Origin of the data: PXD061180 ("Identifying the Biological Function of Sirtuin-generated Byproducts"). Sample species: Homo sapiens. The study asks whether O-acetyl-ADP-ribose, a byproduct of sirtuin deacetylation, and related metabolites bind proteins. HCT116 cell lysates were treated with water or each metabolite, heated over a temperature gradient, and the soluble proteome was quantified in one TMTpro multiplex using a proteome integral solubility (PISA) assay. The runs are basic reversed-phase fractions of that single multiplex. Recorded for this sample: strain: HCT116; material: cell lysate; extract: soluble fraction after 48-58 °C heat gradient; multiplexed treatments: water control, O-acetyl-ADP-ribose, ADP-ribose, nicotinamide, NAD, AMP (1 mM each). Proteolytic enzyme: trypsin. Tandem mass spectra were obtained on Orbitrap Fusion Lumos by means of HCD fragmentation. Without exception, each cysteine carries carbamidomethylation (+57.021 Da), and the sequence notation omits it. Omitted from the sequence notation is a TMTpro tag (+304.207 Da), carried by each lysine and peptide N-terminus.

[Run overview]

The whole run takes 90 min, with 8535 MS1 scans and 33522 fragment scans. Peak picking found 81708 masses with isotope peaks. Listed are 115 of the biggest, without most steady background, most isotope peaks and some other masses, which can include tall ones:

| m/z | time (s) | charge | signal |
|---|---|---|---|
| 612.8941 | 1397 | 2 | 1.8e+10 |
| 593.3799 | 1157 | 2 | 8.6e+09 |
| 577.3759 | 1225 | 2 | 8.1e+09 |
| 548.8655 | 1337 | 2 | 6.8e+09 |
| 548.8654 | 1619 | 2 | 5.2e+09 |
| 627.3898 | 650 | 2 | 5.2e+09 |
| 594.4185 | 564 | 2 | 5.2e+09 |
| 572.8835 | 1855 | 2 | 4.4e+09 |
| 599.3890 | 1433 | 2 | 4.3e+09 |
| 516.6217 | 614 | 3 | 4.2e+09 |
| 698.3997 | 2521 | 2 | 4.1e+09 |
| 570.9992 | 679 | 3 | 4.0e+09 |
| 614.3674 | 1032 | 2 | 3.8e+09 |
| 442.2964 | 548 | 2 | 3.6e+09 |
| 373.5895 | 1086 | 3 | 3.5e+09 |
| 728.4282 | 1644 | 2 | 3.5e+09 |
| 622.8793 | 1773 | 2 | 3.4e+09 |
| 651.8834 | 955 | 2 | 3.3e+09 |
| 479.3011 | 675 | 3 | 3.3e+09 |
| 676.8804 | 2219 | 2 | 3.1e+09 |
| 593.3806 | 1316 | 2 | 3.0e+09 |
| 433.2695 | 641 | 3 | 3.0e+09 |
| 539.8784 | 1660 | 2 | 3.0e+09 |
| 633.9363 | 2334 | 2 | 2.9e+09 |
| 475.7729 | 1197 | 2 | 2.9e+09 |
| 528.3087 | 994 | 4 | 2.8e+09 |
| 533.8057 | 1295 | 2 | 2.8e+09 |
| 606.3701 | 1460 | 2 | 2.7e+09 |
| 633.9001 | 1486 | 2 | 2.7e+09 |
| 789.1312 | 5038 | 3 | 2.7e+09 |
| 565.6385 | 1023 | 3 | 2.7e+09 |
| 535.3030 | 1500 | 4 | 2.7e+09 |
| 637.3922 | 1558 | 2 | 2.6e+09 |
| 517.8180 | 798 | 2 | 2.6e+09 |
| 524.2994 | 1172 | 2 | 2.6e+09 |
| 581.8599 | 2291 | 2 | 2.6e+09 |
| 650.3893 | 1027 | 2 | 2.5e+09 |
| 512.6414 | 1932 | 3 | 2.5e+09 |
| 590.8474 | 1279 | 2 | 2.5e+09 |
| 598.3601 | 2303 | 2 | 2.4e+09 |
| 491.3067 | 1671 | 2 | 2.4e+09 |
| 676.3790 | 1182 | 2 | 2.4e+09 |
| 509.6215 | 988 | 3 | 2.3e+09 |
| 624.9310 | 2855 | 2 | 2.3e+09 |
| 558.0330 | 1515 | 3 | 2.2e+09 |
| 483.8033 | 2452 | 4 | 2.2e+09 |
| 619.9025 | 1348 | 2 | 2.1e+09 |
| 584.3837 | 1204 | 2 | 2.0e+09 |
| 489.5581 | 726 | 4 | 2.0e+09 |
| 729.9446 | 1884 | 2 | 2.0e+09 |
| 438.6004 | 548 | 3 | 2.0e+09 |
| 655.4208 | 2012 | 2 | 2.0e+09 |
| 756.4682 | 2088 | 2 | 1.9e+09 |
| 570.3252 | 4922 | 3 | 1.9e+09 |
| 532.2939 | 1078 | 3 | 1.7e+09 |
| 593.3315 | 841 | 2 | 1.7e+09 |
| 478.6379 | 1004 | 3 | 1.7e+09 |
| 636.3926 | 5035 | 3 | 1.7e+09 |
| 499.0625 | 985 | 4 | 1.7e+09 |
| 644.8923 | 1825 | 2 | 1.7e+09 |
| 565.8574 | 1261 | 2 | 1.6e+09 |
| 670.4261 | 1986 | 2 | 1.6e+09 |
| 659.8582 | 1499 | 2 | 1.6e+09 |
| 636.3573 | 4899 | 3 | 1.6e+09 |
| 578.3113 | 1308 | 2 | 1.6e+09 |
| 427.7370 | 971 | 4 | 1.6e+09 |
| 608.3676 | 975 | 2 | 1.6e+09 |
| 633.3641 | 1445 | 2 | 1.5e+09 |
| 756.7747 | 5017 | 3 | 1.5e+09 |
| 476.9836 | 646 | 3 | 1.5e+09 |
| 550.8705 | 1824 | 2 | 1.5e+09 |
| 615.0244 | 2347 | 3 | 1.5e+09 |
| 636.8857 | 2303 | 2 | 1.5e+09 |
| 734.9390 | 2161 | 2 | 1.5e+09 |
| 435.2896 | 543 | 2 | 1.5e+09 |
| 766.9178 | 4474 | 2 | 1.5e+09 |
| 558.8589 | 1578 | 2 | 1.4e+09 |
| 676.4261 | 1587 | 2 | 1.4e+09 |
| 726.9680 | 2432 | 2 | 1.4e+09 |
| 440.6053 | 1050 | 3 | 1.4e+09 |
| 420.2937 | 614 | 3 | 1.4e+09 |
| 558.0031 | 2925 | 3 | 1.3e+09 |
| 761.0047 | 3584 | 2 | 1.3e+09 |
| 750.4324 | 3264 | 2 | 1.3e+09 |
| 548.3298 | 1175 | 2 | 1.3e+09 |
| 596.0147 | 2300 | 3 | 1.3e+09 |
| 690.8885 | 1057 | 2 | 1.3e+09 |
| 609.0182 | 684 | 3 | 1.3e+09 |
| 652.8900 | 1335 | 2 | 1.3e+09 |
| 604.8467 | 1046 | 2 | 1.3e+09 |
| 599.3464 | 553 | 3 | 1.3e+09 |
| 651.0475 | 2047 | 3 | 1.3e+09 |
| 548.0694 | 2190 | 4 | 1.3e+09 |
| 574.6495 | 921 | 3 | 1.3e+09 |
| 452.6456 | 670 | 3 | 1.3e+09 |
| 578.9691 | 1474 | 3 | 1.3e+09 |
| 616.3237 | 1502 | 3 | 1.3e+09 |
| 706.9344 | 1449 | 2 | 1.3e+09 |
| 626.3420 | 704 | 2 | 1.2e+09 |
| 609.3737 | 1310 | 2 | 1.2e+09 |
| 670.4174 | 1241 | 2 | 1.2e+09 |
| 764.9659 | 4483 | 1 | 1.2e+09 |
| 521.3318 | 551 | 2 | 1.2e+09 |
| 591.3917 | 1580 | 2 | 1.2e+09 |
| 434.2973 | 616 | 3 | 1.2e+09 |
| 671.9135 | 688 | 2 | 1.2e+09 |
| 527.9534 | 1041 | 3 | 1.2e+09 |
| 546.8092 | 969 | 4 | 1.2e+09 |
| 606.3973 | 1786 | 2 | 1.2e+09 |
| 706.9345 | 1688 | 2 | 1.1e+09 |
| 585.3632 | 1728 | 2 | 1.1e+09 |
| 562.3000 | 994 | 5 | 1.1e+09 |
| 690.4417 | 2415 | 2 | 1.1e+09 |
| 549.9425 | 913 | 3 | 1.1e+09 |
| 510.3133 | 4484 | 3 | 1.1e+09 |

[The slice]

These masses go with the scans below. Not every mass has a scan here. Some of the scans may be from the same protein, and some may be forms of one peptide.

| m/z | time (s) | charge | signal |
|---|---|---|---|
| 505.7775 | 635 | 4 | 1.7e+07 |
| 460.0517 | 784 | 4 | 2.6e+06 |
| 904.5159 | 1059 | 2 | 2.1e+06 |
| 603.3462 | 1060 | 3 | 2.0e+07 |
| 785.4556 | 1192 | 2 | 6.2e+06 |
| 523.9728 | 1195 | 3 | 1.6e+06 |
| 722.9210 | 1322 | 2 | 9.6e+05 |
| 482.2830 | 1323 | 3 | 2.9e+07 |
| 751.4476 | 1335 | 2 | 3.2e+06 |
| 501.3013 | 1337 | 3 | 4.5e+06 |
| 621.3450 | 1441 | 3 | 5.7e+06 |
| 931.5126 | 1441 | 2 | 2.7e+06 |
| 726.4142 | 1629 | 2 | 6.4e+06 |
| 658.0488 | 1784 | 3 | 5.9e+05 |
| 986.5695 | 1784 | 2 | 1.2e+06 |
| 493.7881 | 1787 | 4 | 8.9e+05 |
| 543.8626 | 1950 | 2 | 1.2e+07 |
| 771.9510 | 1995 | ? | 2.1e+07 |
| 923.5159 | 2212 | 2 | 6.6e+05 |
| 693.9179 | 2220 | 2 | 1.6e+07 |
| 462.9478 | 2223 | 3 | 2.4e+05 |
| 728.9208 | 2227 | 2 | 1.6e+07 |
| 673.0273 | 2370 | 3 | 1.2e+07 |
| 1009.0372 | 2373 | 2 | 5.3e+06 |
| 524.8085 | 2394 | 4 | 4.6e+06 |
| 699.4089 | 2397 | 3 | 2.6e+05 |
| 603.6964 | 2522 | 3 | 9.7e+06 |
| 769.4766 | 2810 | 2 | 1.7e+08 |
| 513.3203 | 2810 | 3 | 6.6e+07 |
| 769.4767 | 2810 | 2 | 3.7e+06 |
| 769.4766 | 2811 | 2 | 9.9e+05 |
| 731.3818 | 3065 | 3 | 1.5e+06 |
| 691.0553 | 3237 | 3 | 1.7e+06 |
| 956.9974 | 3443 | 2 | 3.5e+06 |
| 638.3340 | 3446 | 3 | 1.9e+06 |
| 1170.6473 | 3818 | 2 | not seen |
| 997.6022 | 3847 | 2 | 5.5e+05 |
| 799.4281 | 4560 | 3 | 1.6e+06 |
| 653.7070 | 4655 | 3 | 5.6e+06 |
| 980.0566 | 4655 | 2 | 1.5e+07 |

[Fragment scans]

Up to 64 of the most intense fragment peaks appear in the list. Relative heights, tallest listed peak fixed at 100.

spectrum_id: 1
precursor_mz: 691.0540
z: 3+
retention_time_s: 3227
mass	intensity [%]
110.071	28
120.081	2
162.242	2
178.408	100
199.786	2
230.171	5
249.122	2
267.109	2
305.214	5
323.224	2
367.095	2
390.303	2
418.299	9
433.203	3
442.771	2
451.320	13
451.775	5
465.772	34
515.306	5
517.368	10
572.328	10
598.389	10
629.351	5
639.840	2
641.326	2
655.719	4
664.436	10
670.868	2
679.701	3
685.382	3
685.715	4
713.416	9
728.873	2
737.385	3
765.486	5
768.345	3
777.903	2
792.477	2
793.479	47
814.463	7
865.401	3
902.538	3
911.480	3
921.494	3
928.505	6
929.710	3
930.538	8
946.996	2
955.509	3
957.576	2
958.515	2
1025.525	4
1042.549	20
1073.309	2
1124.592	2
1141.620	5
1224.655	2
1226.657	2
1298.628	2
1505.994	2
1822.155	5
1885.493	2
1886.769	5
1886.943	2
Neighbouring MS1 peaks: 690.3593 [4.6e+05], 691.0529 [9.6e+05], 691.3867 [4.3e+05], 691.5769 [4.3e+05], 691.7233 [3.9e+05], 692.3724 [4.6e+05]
Top hit: LVFEHVNNTDFK
Match confidence: 0.99
From: Casein kinase II subunit alpha (CSNK2A1, P68400) (or a close relative)
Ions assigned:
y1 +K	451.320
y2 +F	598.389
y3 +D	713.416
y4 +T	814.463
y5 +N	928.505
y6 +N	1042.549
y7 +V	1141.620
y8 2+ +H	639.840
y10 2+ +FE	777.903
b1 +L	418.299
b2 +V	517.368
b3 +F	664.436
b4 +E	793.479
b5 +H	930.538
b5 2+	465.772
b6 2+ +V	515.306
b7 2+ +N	572.328
b8 2+ +N	629.351
b10 2+ +TD	737.385
y5-NH3	911.480
y6-NH3	1025.525
y7-NH3	1124.592
b9-H2O 2+	670.868
b10-NH3 2+	728.873
a1	390.303
a4	765.486
a5	902.538
precursor-NH3 3+	685.382
int(EH)	267.109
immonium H	110.071
immonium F	120.081
whole tag	305.214
precursor-NH3 3+ M+1	685.715

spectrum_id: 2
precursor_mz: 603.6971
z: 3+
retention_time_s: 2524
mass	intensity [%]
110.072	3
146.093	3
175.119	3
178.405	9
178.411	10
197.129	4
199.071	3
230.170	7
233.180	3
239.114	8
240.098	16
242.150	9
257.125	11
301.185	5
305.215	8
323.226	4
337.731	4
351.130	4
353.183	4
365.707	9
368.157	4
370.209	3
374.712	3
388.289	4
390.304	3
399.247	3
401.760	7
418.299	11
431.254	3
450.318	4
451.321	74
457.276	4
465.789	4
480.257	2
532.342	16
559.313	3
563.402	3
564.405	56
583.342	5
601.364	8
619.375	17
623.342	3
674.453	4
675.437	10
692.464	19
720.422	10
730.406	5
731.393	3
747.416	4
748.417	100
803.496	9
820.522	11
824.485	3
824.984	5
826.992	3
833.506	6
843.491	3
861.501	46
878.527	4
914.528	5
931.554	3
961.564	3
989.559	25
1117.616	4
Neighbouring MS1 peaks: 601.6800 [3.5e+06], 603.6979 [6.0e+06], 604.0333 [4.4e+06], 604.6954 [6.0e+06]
Top hit: LNSELQQQLK
Match confidence: 0.99
From: RalBP1-associated Eps domain-containing protein 1 (REPS1, Q96D71) (or a close relative)
Ions assigned:
y1 +K	451.321
y2 +L	564.405
y3 +Q	692.464
y4 +Q	820.522
b1 +L	418.299
b2 +N	532.342
b3 +S	619.375
b4 +E	748.417
b5 +L	861.501
b6 +Q	989.559
b7 +Q	1117.616
y3-H2O	674.453
y3-NH3	675.437
y4-NH3	803.496
y5-NH3	931.554
b3-H2O	601.364
b4-H2O	730.406
b4-NH3	731.393
b5-H2O	843.491
a1	390.304
a4	720.422
a5	833.506
a6	961.564
int(LQ)	242.150
int(QQ)	257.125
int(LQQ)	370.209
whole tag	305.215

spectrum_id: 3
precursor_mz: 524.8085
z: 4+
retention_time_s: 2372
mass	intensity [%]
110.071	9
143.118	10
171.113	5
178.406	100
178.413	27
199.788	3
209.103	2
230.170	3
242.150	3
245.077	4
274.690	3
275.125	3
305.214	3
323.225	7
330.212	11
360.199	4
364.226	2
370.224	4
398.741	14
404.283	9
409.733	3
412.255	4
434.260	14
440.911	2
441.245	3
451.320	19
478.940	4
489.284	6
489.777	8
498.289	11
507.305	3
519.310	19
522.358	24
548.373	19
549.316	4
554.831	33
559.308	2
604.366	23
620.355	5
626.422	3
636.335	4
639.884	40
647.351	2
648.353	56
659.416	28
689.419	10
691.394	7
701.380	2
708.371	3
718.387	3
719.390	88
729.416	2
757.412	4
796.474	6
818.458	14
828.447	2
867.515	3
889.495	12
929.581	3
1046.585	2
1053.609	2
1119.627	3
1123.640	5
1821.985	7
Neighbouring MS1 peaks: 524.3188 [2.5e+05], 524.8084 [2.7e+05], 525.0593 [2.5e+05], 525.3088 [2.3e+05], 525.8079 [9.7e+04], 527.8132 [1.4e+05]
Top hit: VDEAVAVLQAHHAK
Match confidence: 0.99
From: Polyadenylate-binding protein 4 (PABPC4, Q13310)
Ions assigned:
y1 +K	451.320
y2 +A	522.358
y3 +H	659.416
y3 2+	330.212
y4 +H	796.474
y4 2+	398.741
y5 +A	867.515
y5 2+	434.260
y6 2+ +Q	498.289
y7 2+ +L	554.831
y7 3+	370.224
y8 2+ +V	604.366
y9 2+ +A	639.884
y10 2+ +V	689.419
b1 +V	404.283
b2 +D	519.310
b3 +E	648.353
b4 +A	719.390
b5 +V	818.458
b6 +A	889.495
y6-NH3 2+	489.777
b4-H2O	701.380
a3	620.355
a4	691.394
int(AV-CO)	143.118
int(AV)	171.113
int(AH)	209.103
int(LQ)	242.150
int(DE)	245.077
int(HH)	275.125
int(AVLQ)	412.255
immonium H	110.071
whole tag	305.214

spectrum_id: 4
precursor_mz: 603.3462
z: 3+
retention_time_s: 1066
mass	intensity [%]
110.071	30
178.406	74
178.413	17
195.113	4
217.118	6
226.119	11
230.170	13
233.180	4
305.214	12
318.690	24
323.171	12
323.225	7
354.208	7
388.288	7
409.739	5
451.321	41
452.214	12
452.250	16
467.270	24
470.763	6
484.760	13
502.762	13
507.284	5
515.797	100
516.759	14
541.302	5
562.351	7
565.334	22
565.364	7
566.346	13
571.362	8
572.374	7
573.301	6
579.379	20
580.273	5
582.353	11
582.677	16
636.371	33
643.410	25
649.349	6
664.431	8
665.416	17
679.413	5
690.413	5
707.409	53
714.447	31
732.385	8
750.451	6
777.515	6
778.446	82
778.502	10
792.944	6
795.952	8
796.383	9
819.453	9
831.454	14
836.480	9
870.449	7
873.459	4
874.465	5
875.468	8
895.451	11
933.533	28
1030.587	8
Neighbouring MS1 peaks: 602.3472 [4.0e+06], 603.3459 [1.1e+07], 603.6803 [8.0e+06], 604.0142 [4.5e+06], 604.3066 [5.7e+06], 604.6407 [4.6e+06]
Top hit: M[+15.9949]LAAAPPQEQK
Match confidence: 0.99
From: Polyadenylate-binding protein 4 (PABPC4, Q13310)
Ions assigned:
y1 +K	451.321
y2 +Q	579.379
y4 +QE	836.480
y5 +P	933.533
y5 2+	467.270
y6 +P	1030.587
y6 2+	515.797
b1 +M[+15.9949]	452.250
b2 +L	565.334
b3 +A	636.371
b4 +A	707.409
b5 +A	778.446
y2-NH3	562.351
y3-H2O	690.413
y4-NH3	819.453
y4-H2O 2+	409.739
y6-NH3 2+	507.284
b3-CH4SO	572.374
b4-CH4SO	643.410
b5-CH4SO	714.447
a4	679.413
a5	750.451
int(PP)	195.113
int(PQ)	226.119
int(PPQ)	323.171
int(PPQE)	452.214
int(PPQEQ)	580.273
whole tag	305.214

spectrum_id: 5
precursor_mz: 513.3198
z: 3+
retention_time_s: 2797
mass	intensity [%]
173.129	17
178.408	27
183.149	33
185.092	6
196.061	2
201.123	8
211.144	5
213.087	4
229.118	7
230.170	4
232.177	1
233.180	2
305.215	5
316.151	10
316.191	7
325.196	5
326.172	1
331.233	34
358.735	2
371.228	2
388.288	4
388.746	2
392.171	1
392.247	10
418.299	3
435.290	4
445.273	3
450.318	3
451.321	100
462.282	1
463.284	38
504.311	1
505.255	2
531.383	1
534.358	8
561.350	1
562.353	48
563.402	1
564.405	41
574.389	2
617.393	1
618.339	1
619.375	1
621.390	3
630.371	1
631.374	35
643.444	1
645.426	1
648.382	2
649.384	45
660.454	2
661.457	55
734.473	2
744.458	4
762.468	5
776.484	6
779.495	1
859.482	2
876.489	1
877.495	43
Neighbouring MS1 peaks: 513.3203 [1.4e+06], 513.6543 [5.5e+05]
Top hit: SAVSLDPIK
Match confidence: 0.99
From: Serine-threonine kinase receptor-associated protein (STRAP, Q9Y3F4)
Ions assigned:
y1 +K	451.321
y2 +I	564.405
y3 +P	661.457
y3 2+	331.233
y4 +D	776.484
y4 2+	388.746
b1 +S	392.247
b2 +A	463.284
b3 +V	562.353
b4 +S	649.384
b5 +L	762.468
b6 +D	877.495
y3-H2O	643.444
b2-H2O	445.273
b4-H2O	631.374
b5-H2O	744.458
b6-H2O	859.482
a2	435.290
a3	534.358
a4	621.390
a5	734.473
int(SL-CO)	173.129
int(PI-CO)	183.149
int(DP-CO)	185.092
int(SL)	201.123
int(PI)	211.144
int(DP)	213.087
int(LD)	229.118
int(SLD)	316.151
int(LDP)	326.172
int(AVSL)	371.228
whole tag	305.215

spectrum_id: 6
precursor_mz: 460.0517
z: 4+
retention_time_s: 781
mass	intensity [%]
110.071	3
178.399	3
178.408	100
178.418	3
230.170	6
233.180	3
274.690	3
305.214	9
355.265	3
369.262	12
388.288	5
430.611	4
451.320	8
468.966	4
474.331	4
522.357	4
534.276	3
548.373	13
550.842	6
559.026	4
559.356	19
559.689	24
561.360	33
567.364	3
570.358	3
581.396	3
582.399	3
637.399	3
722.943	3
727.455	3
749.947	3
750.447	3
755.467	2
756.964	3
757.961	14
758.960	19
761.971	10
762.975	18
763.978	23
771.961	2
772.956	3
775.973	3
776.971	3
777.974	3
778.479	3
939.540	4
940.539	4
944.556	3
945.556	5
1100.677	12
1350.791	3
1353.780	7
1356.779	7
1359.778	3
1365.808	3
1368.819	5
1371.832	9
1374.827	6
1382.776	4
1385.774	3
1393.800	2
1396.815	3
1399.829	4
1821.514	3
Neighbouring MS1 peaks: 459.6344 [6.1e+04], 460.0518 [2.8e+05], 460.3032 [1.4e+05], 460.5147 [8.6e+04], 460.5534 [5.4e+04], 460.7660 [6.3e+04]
Top hit: KPLGERPK
Match confidence: 0.90
From: La-related protein 7 (LARP7, Q4G0J3)
Ions assigned:
y1 +K	451.320
y2 +P	548.373
y2 2+	274.690
y7	1100.677
y7 2+	550.842
b1 2+ +K	369.262
b3 2+ +PL	474.331
b5 2+ +GE	567.364
b6 3+ +R	430.611
whole tag	305.214

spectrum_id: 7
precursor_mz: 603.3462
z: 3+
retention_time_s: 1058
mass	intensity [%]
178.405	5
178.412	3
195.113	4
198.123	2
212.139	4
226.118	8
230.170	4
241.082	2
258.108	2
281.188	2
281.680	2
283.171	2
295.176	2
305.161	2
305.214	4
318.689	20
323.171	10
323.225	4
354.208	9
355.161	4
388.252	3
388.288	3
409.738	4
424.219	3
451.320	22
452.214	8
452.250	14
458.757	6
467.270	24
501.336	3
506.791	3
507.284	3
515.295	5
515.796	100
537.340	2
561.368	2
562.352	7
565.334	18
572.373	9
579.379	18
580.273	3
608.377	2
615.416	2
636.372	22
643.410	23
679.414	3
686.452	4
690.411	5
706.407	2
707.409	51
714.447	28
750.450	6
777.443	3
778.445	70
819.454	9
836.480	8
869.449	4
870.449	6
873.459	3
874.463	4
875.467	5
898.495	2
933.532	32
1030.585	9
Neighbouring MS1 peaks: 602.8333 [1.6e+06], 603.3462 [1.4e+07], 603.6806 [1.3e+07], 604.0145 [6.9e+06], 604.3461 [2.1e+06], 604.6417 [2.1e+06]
The same precursor as scan 4 and at about the same time. The peaks in common include that scan's b5, y1, y2, y4, y5, y5 2+, y6 and y6 2+.
Top hit: M[+15.9949]LAAAPPQEQK
Match confidence: 0.99
From: Polyadenylate-binding protein 4 (PABPC4, Q13310)
Ions assigned:
y1 +K	451.320
y2 +Q	579.379
y4 +QE	836.480
y5 +P	933.532
y5 2+	467.270
y6 +P	1030.585
y6 2+	515.796
b1 +M[+15.9949]	452.250
b2 +L	565.334
b3 +A	636.372
b4 +A	707.409
b5 +A	778.445
y2-H2O	561.368
y2-NH3	562.352
y2-NH3 2+	281.680
y3-H2O	690.411
y4-NH3	819.454
y4-H2O 2+	409.738
y5-NH3 2+	458.757
y6-H2O 2+	506.791
y6-NH3 2+	507.284
b2-CH4SO	501.336
b3-CH4SO	572.373
b4-CH4SO	643.410
b5-CH4SO	714.447
a2	537.340
a3	608.377
a4	679.414
a5	750.450
int(PP)	195.113
int(PQ-CO)	198.123
int(PQ)	226.118
int(QE)	258.108
int(PPQ)	323.171
int(PQE)	355.161
int(PPQE)	452.214
int(PPQEQ)	580.273
whole tag	305.214

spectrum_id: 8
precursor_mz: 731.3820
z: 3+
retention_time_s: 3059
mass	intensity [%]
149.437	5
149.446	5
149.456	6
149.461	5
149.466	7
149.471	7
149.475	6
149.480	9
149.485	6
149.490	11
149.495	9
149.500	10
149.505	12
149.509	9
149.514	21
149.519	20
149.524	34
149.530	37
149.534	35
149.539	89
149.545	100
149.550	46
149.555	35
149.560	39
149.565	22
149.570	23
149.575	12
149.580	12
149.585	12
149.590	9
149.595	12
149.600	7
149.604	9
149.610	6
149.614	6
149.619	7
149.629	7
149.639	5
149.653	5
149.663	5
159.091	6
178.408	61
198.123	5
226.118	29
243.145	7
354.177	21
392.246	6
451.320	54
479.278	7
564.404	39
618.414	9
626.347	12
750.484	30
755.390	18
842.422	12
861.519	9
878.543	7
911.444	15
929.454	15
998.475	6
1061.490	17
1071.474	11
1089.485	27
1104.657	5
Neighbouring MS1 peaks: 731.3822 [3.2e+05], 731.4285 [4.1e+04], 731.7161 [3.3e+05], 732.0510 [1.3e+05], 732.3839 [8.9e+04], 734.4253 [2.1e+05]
Top hit: SSFESSCPQQWIK
Match confidence: 0.99
From: Cytochrome c oxidase assembly factor 6 homolog (COA6, Q5JTJ3)
Ions assigned:
y1 +K	451.320
y2 +I	564.404
y3 +W	750.484
y4 +Q	878.543
b1 +S	392.246
b2 +S	479.278
b3 +F	626.347
b4 +E	755.390
b5 +S	842.422
b6 +S	929.454
b7 +C	1089.485
y4-NH3	861.519
b6-H2O	911.444
b7-H2O	1071.474
a7	1061.490
int(PQQ)	354.177
immonium W	159.091

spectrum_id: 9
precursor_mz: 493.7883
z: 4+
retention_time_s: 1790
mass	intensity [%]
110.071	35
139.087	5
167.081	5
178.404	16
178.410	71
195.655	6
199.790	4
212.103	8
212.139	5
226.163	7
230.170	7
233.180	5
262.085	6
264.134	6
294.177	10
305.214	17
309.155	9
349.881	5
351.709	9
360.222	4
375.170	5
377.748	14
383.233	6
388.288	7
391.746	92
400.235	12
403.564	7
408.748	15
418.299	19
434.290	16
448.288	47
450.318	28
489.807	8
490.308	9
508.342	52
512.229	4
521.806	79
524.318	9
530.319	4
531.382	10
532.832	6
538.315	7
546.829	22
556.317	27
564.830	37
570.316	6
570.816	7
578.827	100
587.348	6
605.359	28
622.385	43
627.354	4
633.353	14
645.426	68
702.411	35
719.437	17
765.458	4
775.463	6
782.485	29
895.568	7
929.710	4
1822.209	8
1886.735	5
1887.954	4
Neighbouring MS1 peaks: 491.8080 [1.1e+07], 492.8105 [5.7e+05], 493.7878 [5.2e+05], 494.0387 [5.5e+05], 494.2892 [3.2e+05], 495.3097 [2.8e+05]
Top hit: ILNHLM[+15.9949]NPPNGK
Match confidence: 0.99
From: UTP--glucose-1-phosphate uridylyltransferase (UGP2, Q16851)
Ions assigned:
y1 2+ +K	226.163
y2 +G	508.342
y3 +N	622.385
y4 +P	719.437
y4 2+	360.222
y5 2+ +P	408.748
b1 +I	418.299
b2 +L	531.382
b3 +N	645.426
b4 +H	782.485
b4 2+	391.746
b5 +L	895.568
b5 2+	448.288
b6 2+ +M[+15.9949]	521.806
b7 2+ +N	578.827
b8 2+ +P	627.354
y1-NH3	434.290
y3-NH3	605.359
y4-NH3	702.411
y4-NH3 2+	351.709
y5-NH3 2+	400.235
b4-NH3	765.458
b4-NH3 2+	383.233
b7-NH3 2+	570.316
int(NP)	212.103
int(M[+15.9949]N)	262.085
int(NPP)	309.155
int(LM[+15.9949]N)	375.170
int(NHLM[+15.9949])	512.229
immonium H	110.071
whole tag	305.214
b7-NH3 2+ M+1	570.816

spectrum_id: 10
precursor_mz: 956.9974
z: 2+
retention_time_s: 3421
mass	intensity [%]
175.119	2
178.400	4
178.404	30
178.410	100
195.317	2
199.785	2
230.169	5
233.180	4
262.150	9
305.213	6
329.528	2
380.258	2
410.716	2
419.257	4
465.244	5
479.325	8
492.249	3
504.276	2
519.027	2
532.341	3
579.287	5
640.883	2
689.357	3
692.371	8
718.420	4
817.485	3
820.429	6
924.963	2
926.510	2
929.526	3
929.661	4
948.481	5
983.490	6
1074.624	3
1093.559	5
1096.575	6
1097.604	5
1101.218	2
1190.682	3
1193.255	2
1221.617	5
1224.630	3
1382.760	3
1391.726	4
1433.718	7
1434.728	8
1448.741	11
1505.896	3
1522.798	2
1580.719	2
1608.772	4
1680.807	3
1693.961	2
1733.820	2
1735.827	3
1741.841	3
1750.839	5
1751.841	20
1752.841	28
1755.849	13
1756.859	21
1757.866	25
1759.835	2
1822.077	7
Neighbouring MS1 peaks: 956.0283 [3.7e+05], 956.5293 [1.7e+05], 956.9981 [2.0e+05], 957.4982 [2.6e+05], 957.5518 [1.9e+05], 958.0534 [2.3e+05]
Top hit: CGGIQYLQNAIESR
Match confidence: 0.99
From: Unconventional myosin-VI (MYO6, Q9UM54)
Ions assigned:
y1 +R	175.119
y2 +S	262.150
y4 +IE	504.276
y6 +NA	689.357
y9 +YLQ	1093.559
y10 +Q	1221.617
y12 +GI	1391.726
y13 +G	1448.741
b1 +C	465.244
b3 +GG	579.287
b4 +I	692.371
b5 +Q	820.429
b6 +Y	983.490
b7 +L	1096.575
b8 +Q	1224.630
b11 +NAI	1522.798
precursor-NH3 2+	948.481
whole tag	305.213
Likely co-fragmented peptide: NIWVSGLSSNTK/2 at m/z 957.55, with b2 532.341, b3 718.420, b4 817.485, b7 1074.624, y8 1097.604, y10 1382.760

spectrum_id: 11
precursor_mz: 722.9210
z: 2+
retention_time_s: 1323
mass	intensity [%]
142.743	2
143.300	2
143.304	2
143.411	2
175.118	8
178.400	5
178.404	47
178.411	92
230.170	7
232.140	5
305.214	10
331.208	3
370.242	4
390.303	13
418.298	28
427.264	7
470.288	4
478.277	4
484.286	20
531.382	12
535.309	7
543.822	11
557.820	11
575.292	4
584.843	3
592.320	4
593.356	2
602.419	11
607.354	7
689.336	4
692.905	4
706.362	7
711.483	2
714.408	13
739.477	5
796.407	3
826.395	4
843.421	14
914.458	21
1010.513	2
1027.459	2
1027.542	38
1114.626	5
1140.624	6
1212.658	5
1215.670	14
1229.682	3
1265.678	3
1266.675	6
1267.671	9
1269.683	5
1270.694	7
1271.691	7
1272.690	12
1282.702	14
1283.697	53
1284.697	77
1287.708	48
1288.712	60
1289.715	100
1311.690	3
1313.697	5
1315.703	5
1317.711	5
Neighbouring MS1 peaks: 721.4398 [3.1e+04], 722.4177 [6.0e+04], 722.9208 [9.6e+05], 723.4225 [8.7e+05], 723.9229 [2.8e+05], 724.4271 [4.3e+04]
Top hit: ILAHNNFVGR
Match confidence: 0.99
From: Insulin-like growth factor 2 mRNA-binding protein 3 (IGF2BP3, O00425) (or a close relative)
Ions assigned:
y1 +R	175.118
y2 +G	232.140
y3 +V	331.208
y4 +F	478.277
y5 +N	592.320
y6 +N	706.362
y7 +H	843.421
y8 +A	914.458
y9 +L	1027.542
b1 +I	418.298
b2 +L	531.382
b3 +A	602.419
b4 +H	739.477
b5 2+ +N	427.264
b6 2+ +N	484.286
b7 +F	1114.626
b7 2+	557.820
b8 2+ +V	607.354
y5-NH3	575.292
y6-NH3	689.336
y7-NH3	826.395
y9-NH3	1010.513
a1	390.303
a4	711.483
precursor-NH3 2+	714.408
whole tag	305.214

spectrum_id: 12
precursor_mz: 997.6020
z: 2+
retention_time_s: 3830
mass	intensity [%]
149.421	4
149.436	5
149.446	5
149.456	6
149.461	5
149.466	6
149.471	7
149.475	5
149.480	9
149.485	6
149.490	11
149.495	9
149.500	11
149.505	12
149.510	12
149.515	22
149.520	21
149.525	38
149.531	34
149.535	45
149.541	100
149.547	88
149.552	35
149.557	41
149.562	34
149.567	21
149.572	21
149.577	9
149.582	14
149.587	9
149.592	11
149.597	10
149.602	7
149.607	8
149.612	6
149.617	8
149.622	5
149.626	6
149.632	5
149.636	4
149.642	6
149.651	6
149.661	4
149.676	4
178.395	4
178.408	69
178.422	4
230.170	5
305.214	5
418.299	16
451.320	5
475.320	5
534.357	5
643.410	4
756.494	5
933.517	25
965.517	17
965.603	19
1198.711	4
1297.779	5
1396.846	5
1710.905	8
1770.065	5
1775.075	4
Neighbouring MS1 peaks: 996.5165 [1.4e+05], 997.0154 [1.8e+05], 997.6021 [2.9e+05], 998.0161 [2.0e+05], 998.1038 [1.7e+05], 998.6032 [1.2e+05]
Top hit: LGPALATGNVVVM[+15.9949]K
Match confidence: 0.90
From: Aldehyde dehydrogenase, mitochondrial (ALDH2, P05091)
Ions assigned:
y1 +K	451.320
b1 +L	418.299
b2 +G	475.320
b4 +PA	643.410
b5 +L	756.494
b10	1198.711
b11 +V	1297.779
b12 +V	1396.846
y2-CH4SO	534.357
precursor-CH4SO 2+	965.603
whole tag	305.214

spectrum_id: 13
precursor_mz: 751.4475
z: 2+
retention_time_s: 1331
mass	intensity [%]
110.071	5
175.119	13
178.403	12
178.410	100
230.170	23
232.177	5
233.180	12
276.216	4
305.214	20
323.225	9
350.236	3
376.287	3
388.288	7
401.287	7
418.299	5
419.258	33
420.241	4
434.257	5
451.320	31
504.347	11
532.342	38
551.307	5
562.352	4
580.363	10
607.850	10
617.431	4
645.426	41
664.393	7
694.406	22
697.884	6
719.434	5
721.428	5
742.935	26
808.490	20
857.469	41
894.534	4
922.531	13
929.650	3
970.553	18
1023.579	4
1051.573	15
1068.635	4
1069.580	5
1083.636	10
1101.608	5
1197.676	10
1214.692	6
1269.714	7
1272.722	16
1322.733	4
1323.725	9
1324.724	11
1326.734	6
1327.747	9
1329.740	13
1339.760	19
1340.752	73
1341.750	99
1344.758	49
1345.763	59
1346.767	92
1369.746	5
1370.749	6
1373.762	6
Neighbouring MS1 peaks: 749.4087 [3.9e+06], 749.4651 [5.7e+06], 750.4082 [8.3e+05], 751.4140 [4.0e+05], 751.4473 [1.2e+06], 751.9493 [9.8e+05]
Top hit: NIIYNEK
Match confidence: 0.99
From: Ethanolamine kinase 1 (ETNK1, Q9HBU6)
Ions assigned:
y1 +K	451.320
y2 +E	580.363
y3 +N	694.406
y4 +Y	857.469
y5 +I	970.553
y6 +I	1083.636
b1 +N	419.258
b2 +I	532.342
b3 +I	645.426
b4 +Y	808.490
b5 +N	922.531
b6 +E	1051.573
y2-H2O	562.352
a2	504.347
a3	617.431
a5	894.534
a6	1023.579
precursor-NH3 2+	742.935
whole tag	305.214

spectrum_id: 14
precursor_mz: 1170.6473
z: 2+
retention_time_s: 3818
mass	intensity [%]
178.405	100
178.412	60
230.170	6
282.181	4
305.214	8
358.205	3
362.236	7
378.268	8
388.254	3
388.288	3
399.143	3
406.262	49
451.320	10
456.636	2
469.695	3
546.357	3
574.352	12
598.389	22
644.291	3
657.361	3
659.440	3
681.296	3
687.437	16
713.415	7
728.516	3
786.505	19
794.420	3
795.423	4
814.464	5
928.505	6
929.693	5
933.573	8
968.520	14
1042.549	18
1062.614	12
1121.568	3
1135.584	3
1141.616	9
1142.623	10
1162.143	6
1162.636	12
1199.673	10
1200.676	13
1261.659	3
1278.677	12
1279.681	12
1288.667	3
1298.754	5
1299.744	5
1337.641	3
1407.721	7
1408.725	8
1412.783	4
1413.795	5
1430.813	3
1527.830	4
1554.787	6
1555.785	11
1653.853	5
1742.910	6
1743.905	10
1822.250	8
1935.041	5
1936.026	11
Relative to scan 1, the neutral mass is about 269.14 Da heavier. Recurring here: scan 1's y1, y2, y3, y4, y5, y6 and y7. Shifted by that mass: scan 1's b1 to 687.437 (b4 here), b2 to 786.505 (b5 here), b3 to 933.573 (b6 here), b4 to 1062.614 (b7 here), b5 to 1199.673 (b8 here).
Top hit: TPALVFEHVNNTDFK
Match confidence: 0.99
From: Casein kinase II subunit alpha (CSNK2A1, P68400) (or a close relative)
Ions assigned:
y1 +K	451.320
y2 +F	598.389
y3 +D	713.415
y4 +T	814.464
y5 +N	928.505
y6 +N	1042.549
y7 +V	1141.616
y8 +H	1278.677
y9 +E	1407.721
y10 +F	1554.787
y11 +V	1653.853
y14 +PAL	1935.041
b1 +T	406.262
b3 +PA	574.352
b4 +L	687.437
b5 +V	786.505
b6 +F	933.573
b7 +E	1062.614
b8 +H	1199.673
b9 +V	1298.754
b10 +N	1412.783
b13 +NTD	1742.910
y8-NH3	1261.659
a1	378.268
a3	546.357
a4	659.440
precursor-NH3 2+	1162.143
int(PAL)	282.181
int(PALVFE)	657.361
whole tag	305.214
y7 M+1	1142.623
precursor-NH3 2+ M+1	1162.636
b8 M+1	1200.676
y8 M+1	1279.681
y9 M+1	1408.725
b10 M+1	1413.795
y10 M+1	1555.785
b13 M+1	1743.905

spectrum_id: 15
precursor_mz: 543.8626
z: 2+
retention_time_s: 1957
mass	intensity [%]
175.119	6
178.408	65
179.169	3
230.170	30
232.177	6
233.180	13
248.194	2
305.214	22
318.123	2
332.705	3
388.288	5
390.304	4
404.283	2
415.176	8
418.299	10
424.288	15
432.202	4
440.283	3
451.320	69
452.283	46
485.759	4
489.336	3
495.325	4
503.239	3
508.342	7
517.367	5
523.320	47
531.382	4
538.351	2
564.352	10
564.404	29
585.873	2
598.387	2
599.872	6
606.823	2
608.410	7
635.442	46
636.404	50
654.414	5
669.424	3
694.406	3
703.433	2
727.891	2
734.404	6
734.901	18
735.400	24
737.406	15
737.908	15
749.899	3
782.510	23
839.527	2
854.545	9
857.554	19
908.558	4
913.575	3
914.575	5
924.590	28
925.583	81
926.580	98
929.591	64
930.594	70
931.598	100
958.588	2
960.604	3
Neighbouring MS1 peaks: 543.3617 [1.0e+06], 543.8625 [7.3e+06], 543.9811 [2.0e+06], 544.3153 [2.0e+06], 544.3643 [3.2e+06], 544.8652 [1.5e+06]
Top hit: none found

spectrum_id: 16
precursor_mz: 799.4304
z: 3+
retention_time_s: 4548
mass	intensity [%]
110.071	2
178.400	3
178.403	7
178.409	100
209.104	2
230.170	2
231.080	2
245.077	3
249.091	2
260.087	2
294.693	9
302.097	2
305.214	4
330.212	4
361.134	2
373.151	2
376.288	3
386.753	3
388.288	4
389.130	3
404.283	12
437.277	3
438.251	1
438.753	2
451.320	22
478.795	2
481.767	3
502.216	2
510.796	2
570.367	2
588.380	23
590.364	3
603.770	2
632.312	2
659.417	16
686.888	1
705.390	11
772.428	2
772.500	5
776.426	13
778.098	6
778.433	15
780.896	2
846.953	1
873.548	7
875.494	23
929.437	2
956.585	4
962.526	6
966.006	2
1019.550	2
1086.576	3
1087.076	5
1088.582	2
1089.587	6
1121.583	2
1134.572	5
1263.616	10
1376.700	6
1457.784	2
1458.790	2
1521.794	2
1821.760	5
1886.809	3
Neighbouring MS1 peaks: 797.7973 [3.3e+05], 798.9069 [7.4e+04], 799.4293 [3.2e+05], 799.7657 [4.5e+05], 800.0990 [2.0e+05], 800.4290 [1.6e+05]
Top hit: VWDAVSGDELM[+15.9949]TLAHK
Match confidence: 0.99
From: Serine-threonine kinase receptor-associated protein (STRAP, Q9Y3F4)
Ions assigned:
y1 +K	451.320
y2 +H	588.380
y2 2+	294.693
y3 +A	659.417
y3 2+	330.212
y4 +L	772.500
y4 2+	386.753
y5 +T	873.548
y5 2+	437.277
y6 2+ +M[+15.9949]	510.796
y11	1521.794
b1 +V	404.283
b2 +W	590.364
b3 +D	705.390
b4 +A	776.426
b5 +V	875.494
b6 +S	962.526
b7 +G	1019.550
b8 +D	1134.572
b9 +E	1263.616
b10 +L	1376.700
y2-H2O	570.367
y6-CH4SO	956.585
y6-CH4SO 2+	478.795
y11-CH4SO	1457.784
a1	376.288
precursor-CH4SO 3+	778.098
int(AH)	209.104
int(M[+15.9949]T-H2O)	231.080
int(DE)	245.077
int(M[+15.9949]T)	249.091
int(SGD)	260.087
int(GDE)	302.097
int(WDA)	373.151
int(SGDE)	389.130
immonium H	110.071
whole tag	305.214
precursor-CH4SO 3+ M+1	778.433
y11-CH4SO M+1	1458.790

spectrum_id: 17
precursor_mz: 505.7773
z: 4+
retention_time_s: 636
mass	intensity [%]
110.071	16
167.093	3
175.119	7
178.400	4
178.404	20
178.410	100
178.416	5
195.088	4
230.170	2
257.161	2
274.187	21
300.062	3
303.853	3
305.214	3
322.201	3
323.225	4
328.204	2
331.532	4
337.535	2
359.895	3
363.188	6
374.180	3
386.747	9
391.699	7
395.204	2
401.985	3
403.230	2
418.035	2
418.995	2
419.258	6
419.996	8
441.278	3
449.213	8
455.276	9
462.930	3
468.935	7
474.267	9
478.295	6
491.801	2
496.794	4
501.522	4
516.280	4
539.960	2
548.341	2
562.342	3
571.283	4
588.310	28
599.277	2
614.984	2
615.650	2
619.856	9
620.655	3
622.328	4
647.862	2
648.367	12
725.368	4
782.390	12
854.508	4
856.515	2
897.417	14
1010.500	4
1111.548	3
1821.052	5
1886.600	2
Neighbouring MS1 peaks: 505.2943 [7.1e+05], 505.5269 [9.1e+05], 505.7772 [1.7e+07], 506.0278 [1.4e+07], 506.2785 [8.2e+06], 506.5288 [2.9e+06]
Top hit: none found

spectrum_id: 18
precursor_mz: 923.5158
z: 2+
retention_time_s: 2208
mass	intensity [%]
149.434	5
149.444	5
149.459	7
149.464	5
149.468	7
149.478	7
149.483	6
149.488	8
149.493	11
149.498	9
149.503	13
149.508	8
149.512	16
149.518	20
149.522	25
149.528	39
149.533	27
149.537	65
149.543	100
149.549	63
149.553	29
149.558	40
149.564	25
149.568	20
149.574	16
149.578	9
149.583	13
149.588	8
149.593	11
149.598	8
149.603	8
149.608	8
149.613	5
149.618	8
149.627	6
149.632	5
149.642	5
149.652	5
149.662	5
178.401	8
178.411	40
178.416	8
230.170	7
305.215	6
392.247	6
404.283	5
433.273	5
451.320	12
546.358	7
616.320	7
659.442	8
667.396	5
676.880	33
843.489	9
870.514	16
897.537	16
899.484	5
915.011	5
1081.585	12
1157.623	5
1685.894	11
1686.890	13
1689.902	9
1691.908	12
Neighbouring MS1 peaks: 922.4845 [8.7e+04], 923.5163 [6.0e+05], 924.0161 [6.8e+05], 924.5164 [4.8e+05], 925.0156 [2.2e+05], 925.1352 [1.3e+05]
Top hit: SLNAGSLTMSEK
Match confidence: 0.45
Other contenders: other (0.55)
From: UTP--glucose-1-phosphate uridylyltransferase (UGP2, Q16851), if the peptide is right
Ions assigned:
y1 +K	451.320
y3 +SE	667.396
y5 +TM	899.484
b1 +S	392.247
y7-H2O	1081.585
precursor-NH3 2+	915.011
whole tag	305.215

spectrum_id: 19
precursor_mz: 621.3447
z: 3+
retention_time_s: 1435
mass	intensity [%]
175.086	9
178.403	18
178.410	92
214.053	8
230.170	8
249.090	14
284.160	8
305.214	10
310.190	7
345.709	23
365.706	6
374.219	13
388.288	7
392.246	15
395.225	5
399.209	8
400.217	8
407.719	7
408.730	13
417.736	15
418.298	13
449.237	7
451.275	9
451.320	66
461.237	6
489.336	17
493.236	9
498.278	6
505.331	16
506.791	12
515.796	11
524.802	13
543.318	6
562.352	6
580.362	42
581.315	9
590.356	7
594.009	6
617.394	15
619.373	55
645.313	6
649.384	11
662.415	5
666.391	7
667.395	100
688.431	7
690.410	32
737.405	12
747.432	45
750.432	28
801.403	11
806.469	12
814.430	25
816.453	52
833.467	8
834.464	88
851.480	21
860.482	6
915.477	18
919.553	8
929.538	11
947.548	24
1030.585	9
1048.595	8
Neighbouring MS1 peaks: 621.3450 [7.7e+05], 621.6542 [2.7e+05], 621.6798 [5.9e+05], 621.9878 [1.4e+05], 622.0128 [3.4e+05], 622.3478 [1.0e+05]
Top hit: SLNAGSLTM[+15.9949]SEK
Match confidence: 0.99
From: UTP--glucose-1-phosphate uridylyltransferase (UGP2, Q16851)
Ions assigned:
y1 +K	451.320
y2 +E	580.362
y3 +S	667.395
y4 +M[+15.9949]	814.430
y4 2+	407.719
y5 +T	915.477
b1 +S	392.246
b2 +L	505.331
b3 +N	619.373
b4 +A	690.410
b5 +G	747.432
b6 +S	834.464
b7 +L	947.548
b8 +T	1048.595
y2-H2O	562.352
y3-H2O	649.384
y4-CH4SO	750.432
y4-NH3 2+	399.209
y5-CH4SO	851.480
y5-H2O 2+	449.237
b6-H2O	816.453
b7-H2O	929.538
b8-H2O	1030.585
a4	662.415
a6	806.469
a7	919.553
int(TM[+15.9949])	249.090
whole tag	305.214

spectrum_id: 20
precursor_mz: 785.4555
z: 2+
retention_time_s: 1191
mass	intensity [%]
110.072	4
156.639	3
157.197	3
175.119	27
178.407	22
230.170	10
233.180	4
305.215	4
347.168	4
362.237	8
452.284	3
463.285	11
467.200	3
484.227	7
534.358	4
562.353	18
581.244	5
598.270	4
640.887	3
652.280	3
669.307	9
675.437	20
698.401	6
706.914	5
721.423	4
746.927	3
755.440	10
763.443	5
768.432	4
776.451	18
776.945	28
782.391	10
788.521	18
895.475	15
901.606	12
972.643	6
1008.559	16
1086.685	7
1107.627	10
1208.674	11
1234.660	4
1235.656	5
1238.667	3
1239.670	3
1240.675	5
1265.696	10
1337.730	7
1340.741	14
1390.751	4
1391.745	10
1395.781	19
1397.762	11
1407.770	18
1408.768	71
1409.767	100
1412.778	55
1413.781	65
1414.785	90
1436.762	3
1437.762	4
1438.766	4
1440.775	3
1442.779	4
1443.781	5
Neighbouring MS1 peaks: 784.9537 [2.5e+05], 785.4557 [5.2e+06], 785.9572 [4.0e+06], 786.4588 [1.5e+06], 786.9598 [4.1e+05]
Top hit: GTVIIIANHGDR
Match confidence: 0.99
From: UTP--glucose-1-phosphate uridylyltransferase (UGP2, Q16851)
Ions assigned:
y1 +R	175.119
y3 +GD	347.168
y4 +H	484.227
y5 +N	598.270
y6 +A	669.307
y7 +I	782.391
y8 +I	895.475
y9 +I	1008.559
y10 +V	1107.627
y11 +T	1208.674
b1 +G	362.237
b2 +T	463.285
b3 +V	562.353
b4 +I	675.437
b5 +I	788.521
b6 +I	901.606
b7 +A	972.643
b8 +N	1086.685
b10 2+ +HG	640.887
b11 +D	1395.781
b11 2+	698.401
y4-NH3	467.200
y5-NH3	581.244
y6-NH3	652.280
a3	534.358
precursor-H2O 2+	776.451
precursor-NH3 2+	776.945
immonium H	110.072
whole tag	305.215

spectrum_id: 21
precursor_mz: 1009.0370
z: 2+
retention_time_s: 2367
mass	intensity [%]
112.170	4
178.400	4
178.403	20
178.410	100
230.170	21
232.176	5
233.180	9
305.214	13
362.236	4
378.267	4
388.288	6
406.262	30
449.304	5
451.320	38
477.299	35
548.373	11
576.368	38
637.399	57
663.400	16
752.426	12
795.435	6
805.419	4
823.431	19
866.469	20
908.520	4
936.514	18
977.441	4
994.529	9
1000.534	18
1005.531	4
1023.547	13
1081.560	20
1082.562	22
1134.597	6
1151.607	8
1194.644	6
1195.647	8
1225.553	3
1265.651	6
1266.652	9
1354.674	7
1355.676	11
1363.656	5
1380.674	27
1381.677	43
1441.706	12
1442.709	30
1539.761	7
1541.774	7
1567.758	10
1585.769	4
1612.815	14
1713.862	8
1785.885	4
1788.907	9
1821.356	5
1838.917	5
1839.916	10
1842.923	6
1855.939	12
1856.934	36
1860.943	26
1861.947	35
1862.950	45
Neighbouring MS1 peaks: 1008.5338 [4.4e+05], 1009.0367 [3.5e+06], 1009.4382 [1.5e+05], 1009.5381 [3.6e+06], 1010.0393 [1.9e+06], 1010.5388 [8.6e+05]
Top hit: TAVSCLSQNDWK
Match confidence: 0.99
From: DCN1-like protein 1 (DCUN1D1, Q96GG9)
Ions assigned:
y1 +K	451.320
y2 +W	637.399
y3 +D	752.426
y4 +N	866.469
y5 +Q	994.529
y6 +S	1081.560
y7 +L	1194.644
y8 +C	1354.674
y9 +S	1441.706
b1 +T	406.262
b2 +A	477.299
b3 +V	576.368
b4 +S	663.400
b5 +C	823.431
b6 +L	936.514
b7 +S	1023.547
b8 +Q	1151.607
b9 +N	1265.651
b10 +D	1380.674
b5-H2O	805.419
b7-H2O	1005.531
b10-NH3	1363.656
a1	378.267
a2	449.304
a3	548.373
a5	795.435
a6	908.520
whole tag	305.214
y6 M+1	1082.562
y7 M+1	1195.647
b9 M+1	1266.652
y8 M+1	1355.676
b10 M+1	1381.677

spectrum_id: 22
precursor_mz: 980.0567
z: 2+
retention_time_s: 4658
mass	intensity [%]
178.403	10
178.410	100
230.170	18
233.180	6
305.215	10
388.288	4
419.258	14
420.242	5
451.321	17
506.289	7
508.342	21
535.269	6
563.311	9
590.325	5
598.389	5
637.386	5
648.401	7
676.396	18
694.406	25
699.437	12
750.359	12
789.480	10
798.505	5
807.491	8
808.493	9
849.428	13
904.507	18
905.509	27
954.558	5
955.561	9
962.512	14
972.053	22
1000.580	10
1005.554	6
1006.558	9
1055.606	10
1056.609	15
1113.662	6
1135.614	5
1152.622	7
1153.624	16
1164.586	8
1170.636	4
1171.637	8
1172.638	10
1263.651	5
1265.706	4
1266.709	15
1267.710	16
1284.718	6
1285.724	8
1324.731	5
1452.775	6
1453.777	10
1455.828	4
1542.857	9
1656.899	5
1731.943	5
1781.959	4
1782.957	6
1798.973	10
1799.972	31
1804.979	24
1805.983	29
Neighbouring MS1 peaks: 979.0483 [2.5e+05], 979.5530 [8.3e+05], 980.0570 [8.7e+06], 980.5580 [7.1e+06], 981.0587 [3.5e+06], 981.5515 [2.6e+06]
Top hit: NSGLLDTFIGEGK
Match confidence: 0.99
From: UTP--glucose-1-phosphate uridylyltransferase (UGP2, Q16851)
Ions assigned:
y1 +K	451.321
y2 +G	508.342
y3 +E	637.386
y4 +G	694.406
y5 +I	807.491
y6 +F	954.558
y7 +T	1055.606
y8 +D	1170.636
b1 +N	419.258
b2 +S	506.289
b3 +G	563.311
b4 +L	676.396
b5 +L	789.480
b6 +D	904.507
b7 +T	1005.554
b8 +F	1152.622
b9 +I	1265.706
a4	648.401
whole tag	305.215

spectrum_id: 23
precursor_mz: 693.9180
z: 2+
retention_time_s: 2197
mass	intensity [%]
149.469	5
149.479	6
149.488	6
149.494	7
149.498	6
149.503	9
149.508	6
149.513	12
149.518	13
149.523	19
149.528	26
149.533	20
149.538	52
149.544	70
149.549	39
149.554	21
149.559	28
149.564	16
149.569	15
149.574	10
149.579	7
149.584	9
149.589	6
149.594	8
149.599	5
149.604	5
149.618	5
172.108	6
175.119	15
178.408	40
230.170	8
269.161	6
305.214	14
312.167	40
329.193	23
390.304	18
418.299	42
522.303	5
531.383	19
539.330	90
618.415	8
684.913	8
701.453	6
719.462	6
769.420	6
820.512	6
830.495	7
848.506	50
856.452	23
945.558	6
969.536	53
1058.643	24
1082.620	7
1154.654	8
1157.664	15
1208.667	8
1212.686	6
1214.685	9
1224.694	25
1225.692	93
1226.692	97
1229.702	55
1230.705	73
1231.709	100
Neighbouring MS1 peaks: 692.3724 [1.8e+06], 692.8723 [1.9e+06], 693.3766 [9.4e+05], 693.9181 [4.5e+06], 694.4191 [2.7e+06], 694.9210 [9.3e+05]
Top hit: IISTEPLPGR
Match confidence: 0.99
From: La-related protein 7 (LARP7, Q4G0J3)
Ions assigned:
y1 +R	175.119
y3 +PG	329.193
y5 +PL	539.330
y7 +TE	769.420
y8 +S	856.452
y9 +I	969.536
b1 +I	418.299
b2 +I	531.383
b3 +S	618.415
b4 +T	719.462
b5 +E	848.506
b6 +P	945.558
b7 +L	1058.643
y3-NH3	312.167
y5-NH3	522.303
b4-H2O	701.453
b5-H2O	830.495
a1	390.304
a5	820.512
precursor-H2O 2+	684.913
whole tag	305.214

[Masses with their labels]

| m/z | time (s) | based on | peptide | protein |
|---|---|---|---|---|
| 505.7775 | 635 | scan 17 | unlabelled | - |
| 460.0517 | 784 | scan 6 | KPLGERPK | LARP7 |
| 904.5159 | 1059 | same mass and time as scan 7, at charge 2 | M[+15.9949]LAAAPPQEQK | PABPC4 |
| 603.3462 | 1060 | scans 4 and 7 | M[+15.9949]LAAAPPQEQK | PABPC4 |
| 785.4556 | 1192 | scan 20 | GTVIIIANHGDR | UGP2 |
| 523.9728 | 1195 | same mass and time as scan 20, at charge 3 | GTVIIIANHGDR | UGP2 |
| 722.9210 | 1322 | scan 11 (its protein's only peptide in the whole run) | ILAHNNFVGR | IGF2BP3 (or a close relative) (rests on one peptide) |
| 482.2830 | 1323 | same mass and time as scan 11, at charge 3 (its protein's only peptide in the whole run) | ILAHNNFVGR | IGF2BP3 (or a close relative) (rests on one peptide) |
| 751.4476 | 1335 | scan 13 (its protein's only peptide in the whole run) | NIIYNEK | ETNK1 (rests on one peptide) |
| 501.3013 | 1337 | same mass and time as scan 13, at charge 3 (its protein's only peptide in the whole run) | NIIYNEK | ETNK1 (rests on one peptide) |
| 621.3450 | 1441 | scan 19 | SLNAGSLTM[+15.9949]SEK | UGP2 |
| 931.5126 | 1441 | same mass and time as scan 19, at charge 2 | SLNAGSLTM[+15.9949]SEK | UGP2 |
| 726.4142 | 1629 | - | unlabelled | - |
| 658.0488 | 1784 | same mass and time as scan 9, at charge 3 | ILNHLM[+15.9949]NPPNGK | UGP2 |
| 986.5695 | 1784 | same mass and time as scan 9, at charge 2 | ILNHLM[+15.9949]NPPNGK | UGP2 |
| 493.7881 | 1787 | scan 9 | ILNHLM[+15.9949]NPPNGK | UGP2 |
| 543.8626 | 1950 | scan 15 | unlabelled | - |
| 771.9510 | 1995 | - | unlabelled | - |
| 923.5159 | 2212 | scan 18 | SLNAGSLTMSEK (only a guess) | UGP2, if the peptide is right |
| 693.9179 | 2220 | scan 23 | IISTEPLPGR | LARP7 |
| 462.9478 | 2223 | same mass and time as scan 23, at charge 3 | IISTEPLPGR | LARP7 |
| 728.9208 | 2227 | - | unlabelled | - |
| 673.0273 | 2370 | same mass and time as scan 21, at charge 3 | TAVSCLSQNDWK | DCUN1D1 |
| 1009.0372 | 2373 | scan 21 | TAVSCLSQNDWK | DCUN1D1 |
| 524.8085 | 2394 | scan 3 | VDEAVAVLQAHHAK | PABPC4 |
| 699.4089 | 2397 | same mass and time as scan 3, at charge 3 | VDEAVAVLQAHHAK | PABPC4 |
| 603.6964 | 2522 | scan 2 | LNSELQQQLK | REPS1 (or a close relative) |
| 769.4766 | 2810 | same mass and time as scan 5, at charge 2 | SAVSLDPIK | STRAP |
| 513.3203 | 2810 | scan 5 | SAVSLDPIK | STRAP |
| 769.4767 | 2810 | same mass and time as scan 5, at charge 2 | SAVSLDPIK | STRAP |
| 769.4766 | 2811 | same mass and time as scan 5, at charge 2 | SAVSLDPIK | STRAP |
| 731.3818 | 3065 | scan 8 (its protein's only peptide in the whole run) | SSFESSCPQQWIK | COA6 (rests on one peptide) |
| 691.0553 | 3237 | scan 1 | LVFEHVNNTDFK | CSNK2A1 (or a close relative) |
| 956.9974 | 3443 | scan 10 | CGGIQYLQNAIESR | MYO6 |
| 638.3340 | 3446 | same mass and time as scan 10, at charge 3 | CGGIQYLQNAIESR | MYO6 |
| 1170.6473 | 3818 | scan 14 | TPALVFEHVNNTDFK | CSNK2A1 (or a close relative) |
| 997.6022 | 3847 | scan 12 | LGPALATGNVVVM[+15.9949]K | ALDH2 |
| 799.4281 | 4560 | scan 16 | VWDAVSGDELM[+15.9949]TLAHK | STRAP |
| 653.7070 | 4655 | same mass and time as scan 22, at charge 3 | NSGLLDTFIGEGK | UGP2 |
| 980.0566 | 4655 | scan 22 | NSGLLDTFIGEGK | UGP2 |

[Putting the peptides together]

- Scans 1 and 14: 2 peptides of Casein kinase II subunit alpha (CSNK2A1, P68400). These scans cover residues 108-122 of its 391 residues. Each could also come from a close relative.
- Scans 3, 4 and 7: 2 peptides of Polyadenylate-binding protein 4 (PABPC4, Q13310). These scans cover residues 558-568 and 616-629 of its 644 residues.
- Scans 5 and 16: 2 peptides of Serine-threonine kinase receptor-associated protein (STRAP, Q9Y3F4). These scans cover residues 85-100 and 210-218 of its 350 residues.
- Scans 6 and 23: 2 peptides of La-related protein 7 (LARP7, Q4G0J3). These scans cover residues 113-120 and 459-468 of its 582 residues.
- Scans 9, 19, 20 and 22: 4 peptides of UTP--glucose-1-phosphate uridylyltransferase (UGP2, Q16851). These scans cover residues 232-244, 263-274, 410-421 and 474-485 of its 508 residues. Scan 18 may belong here too.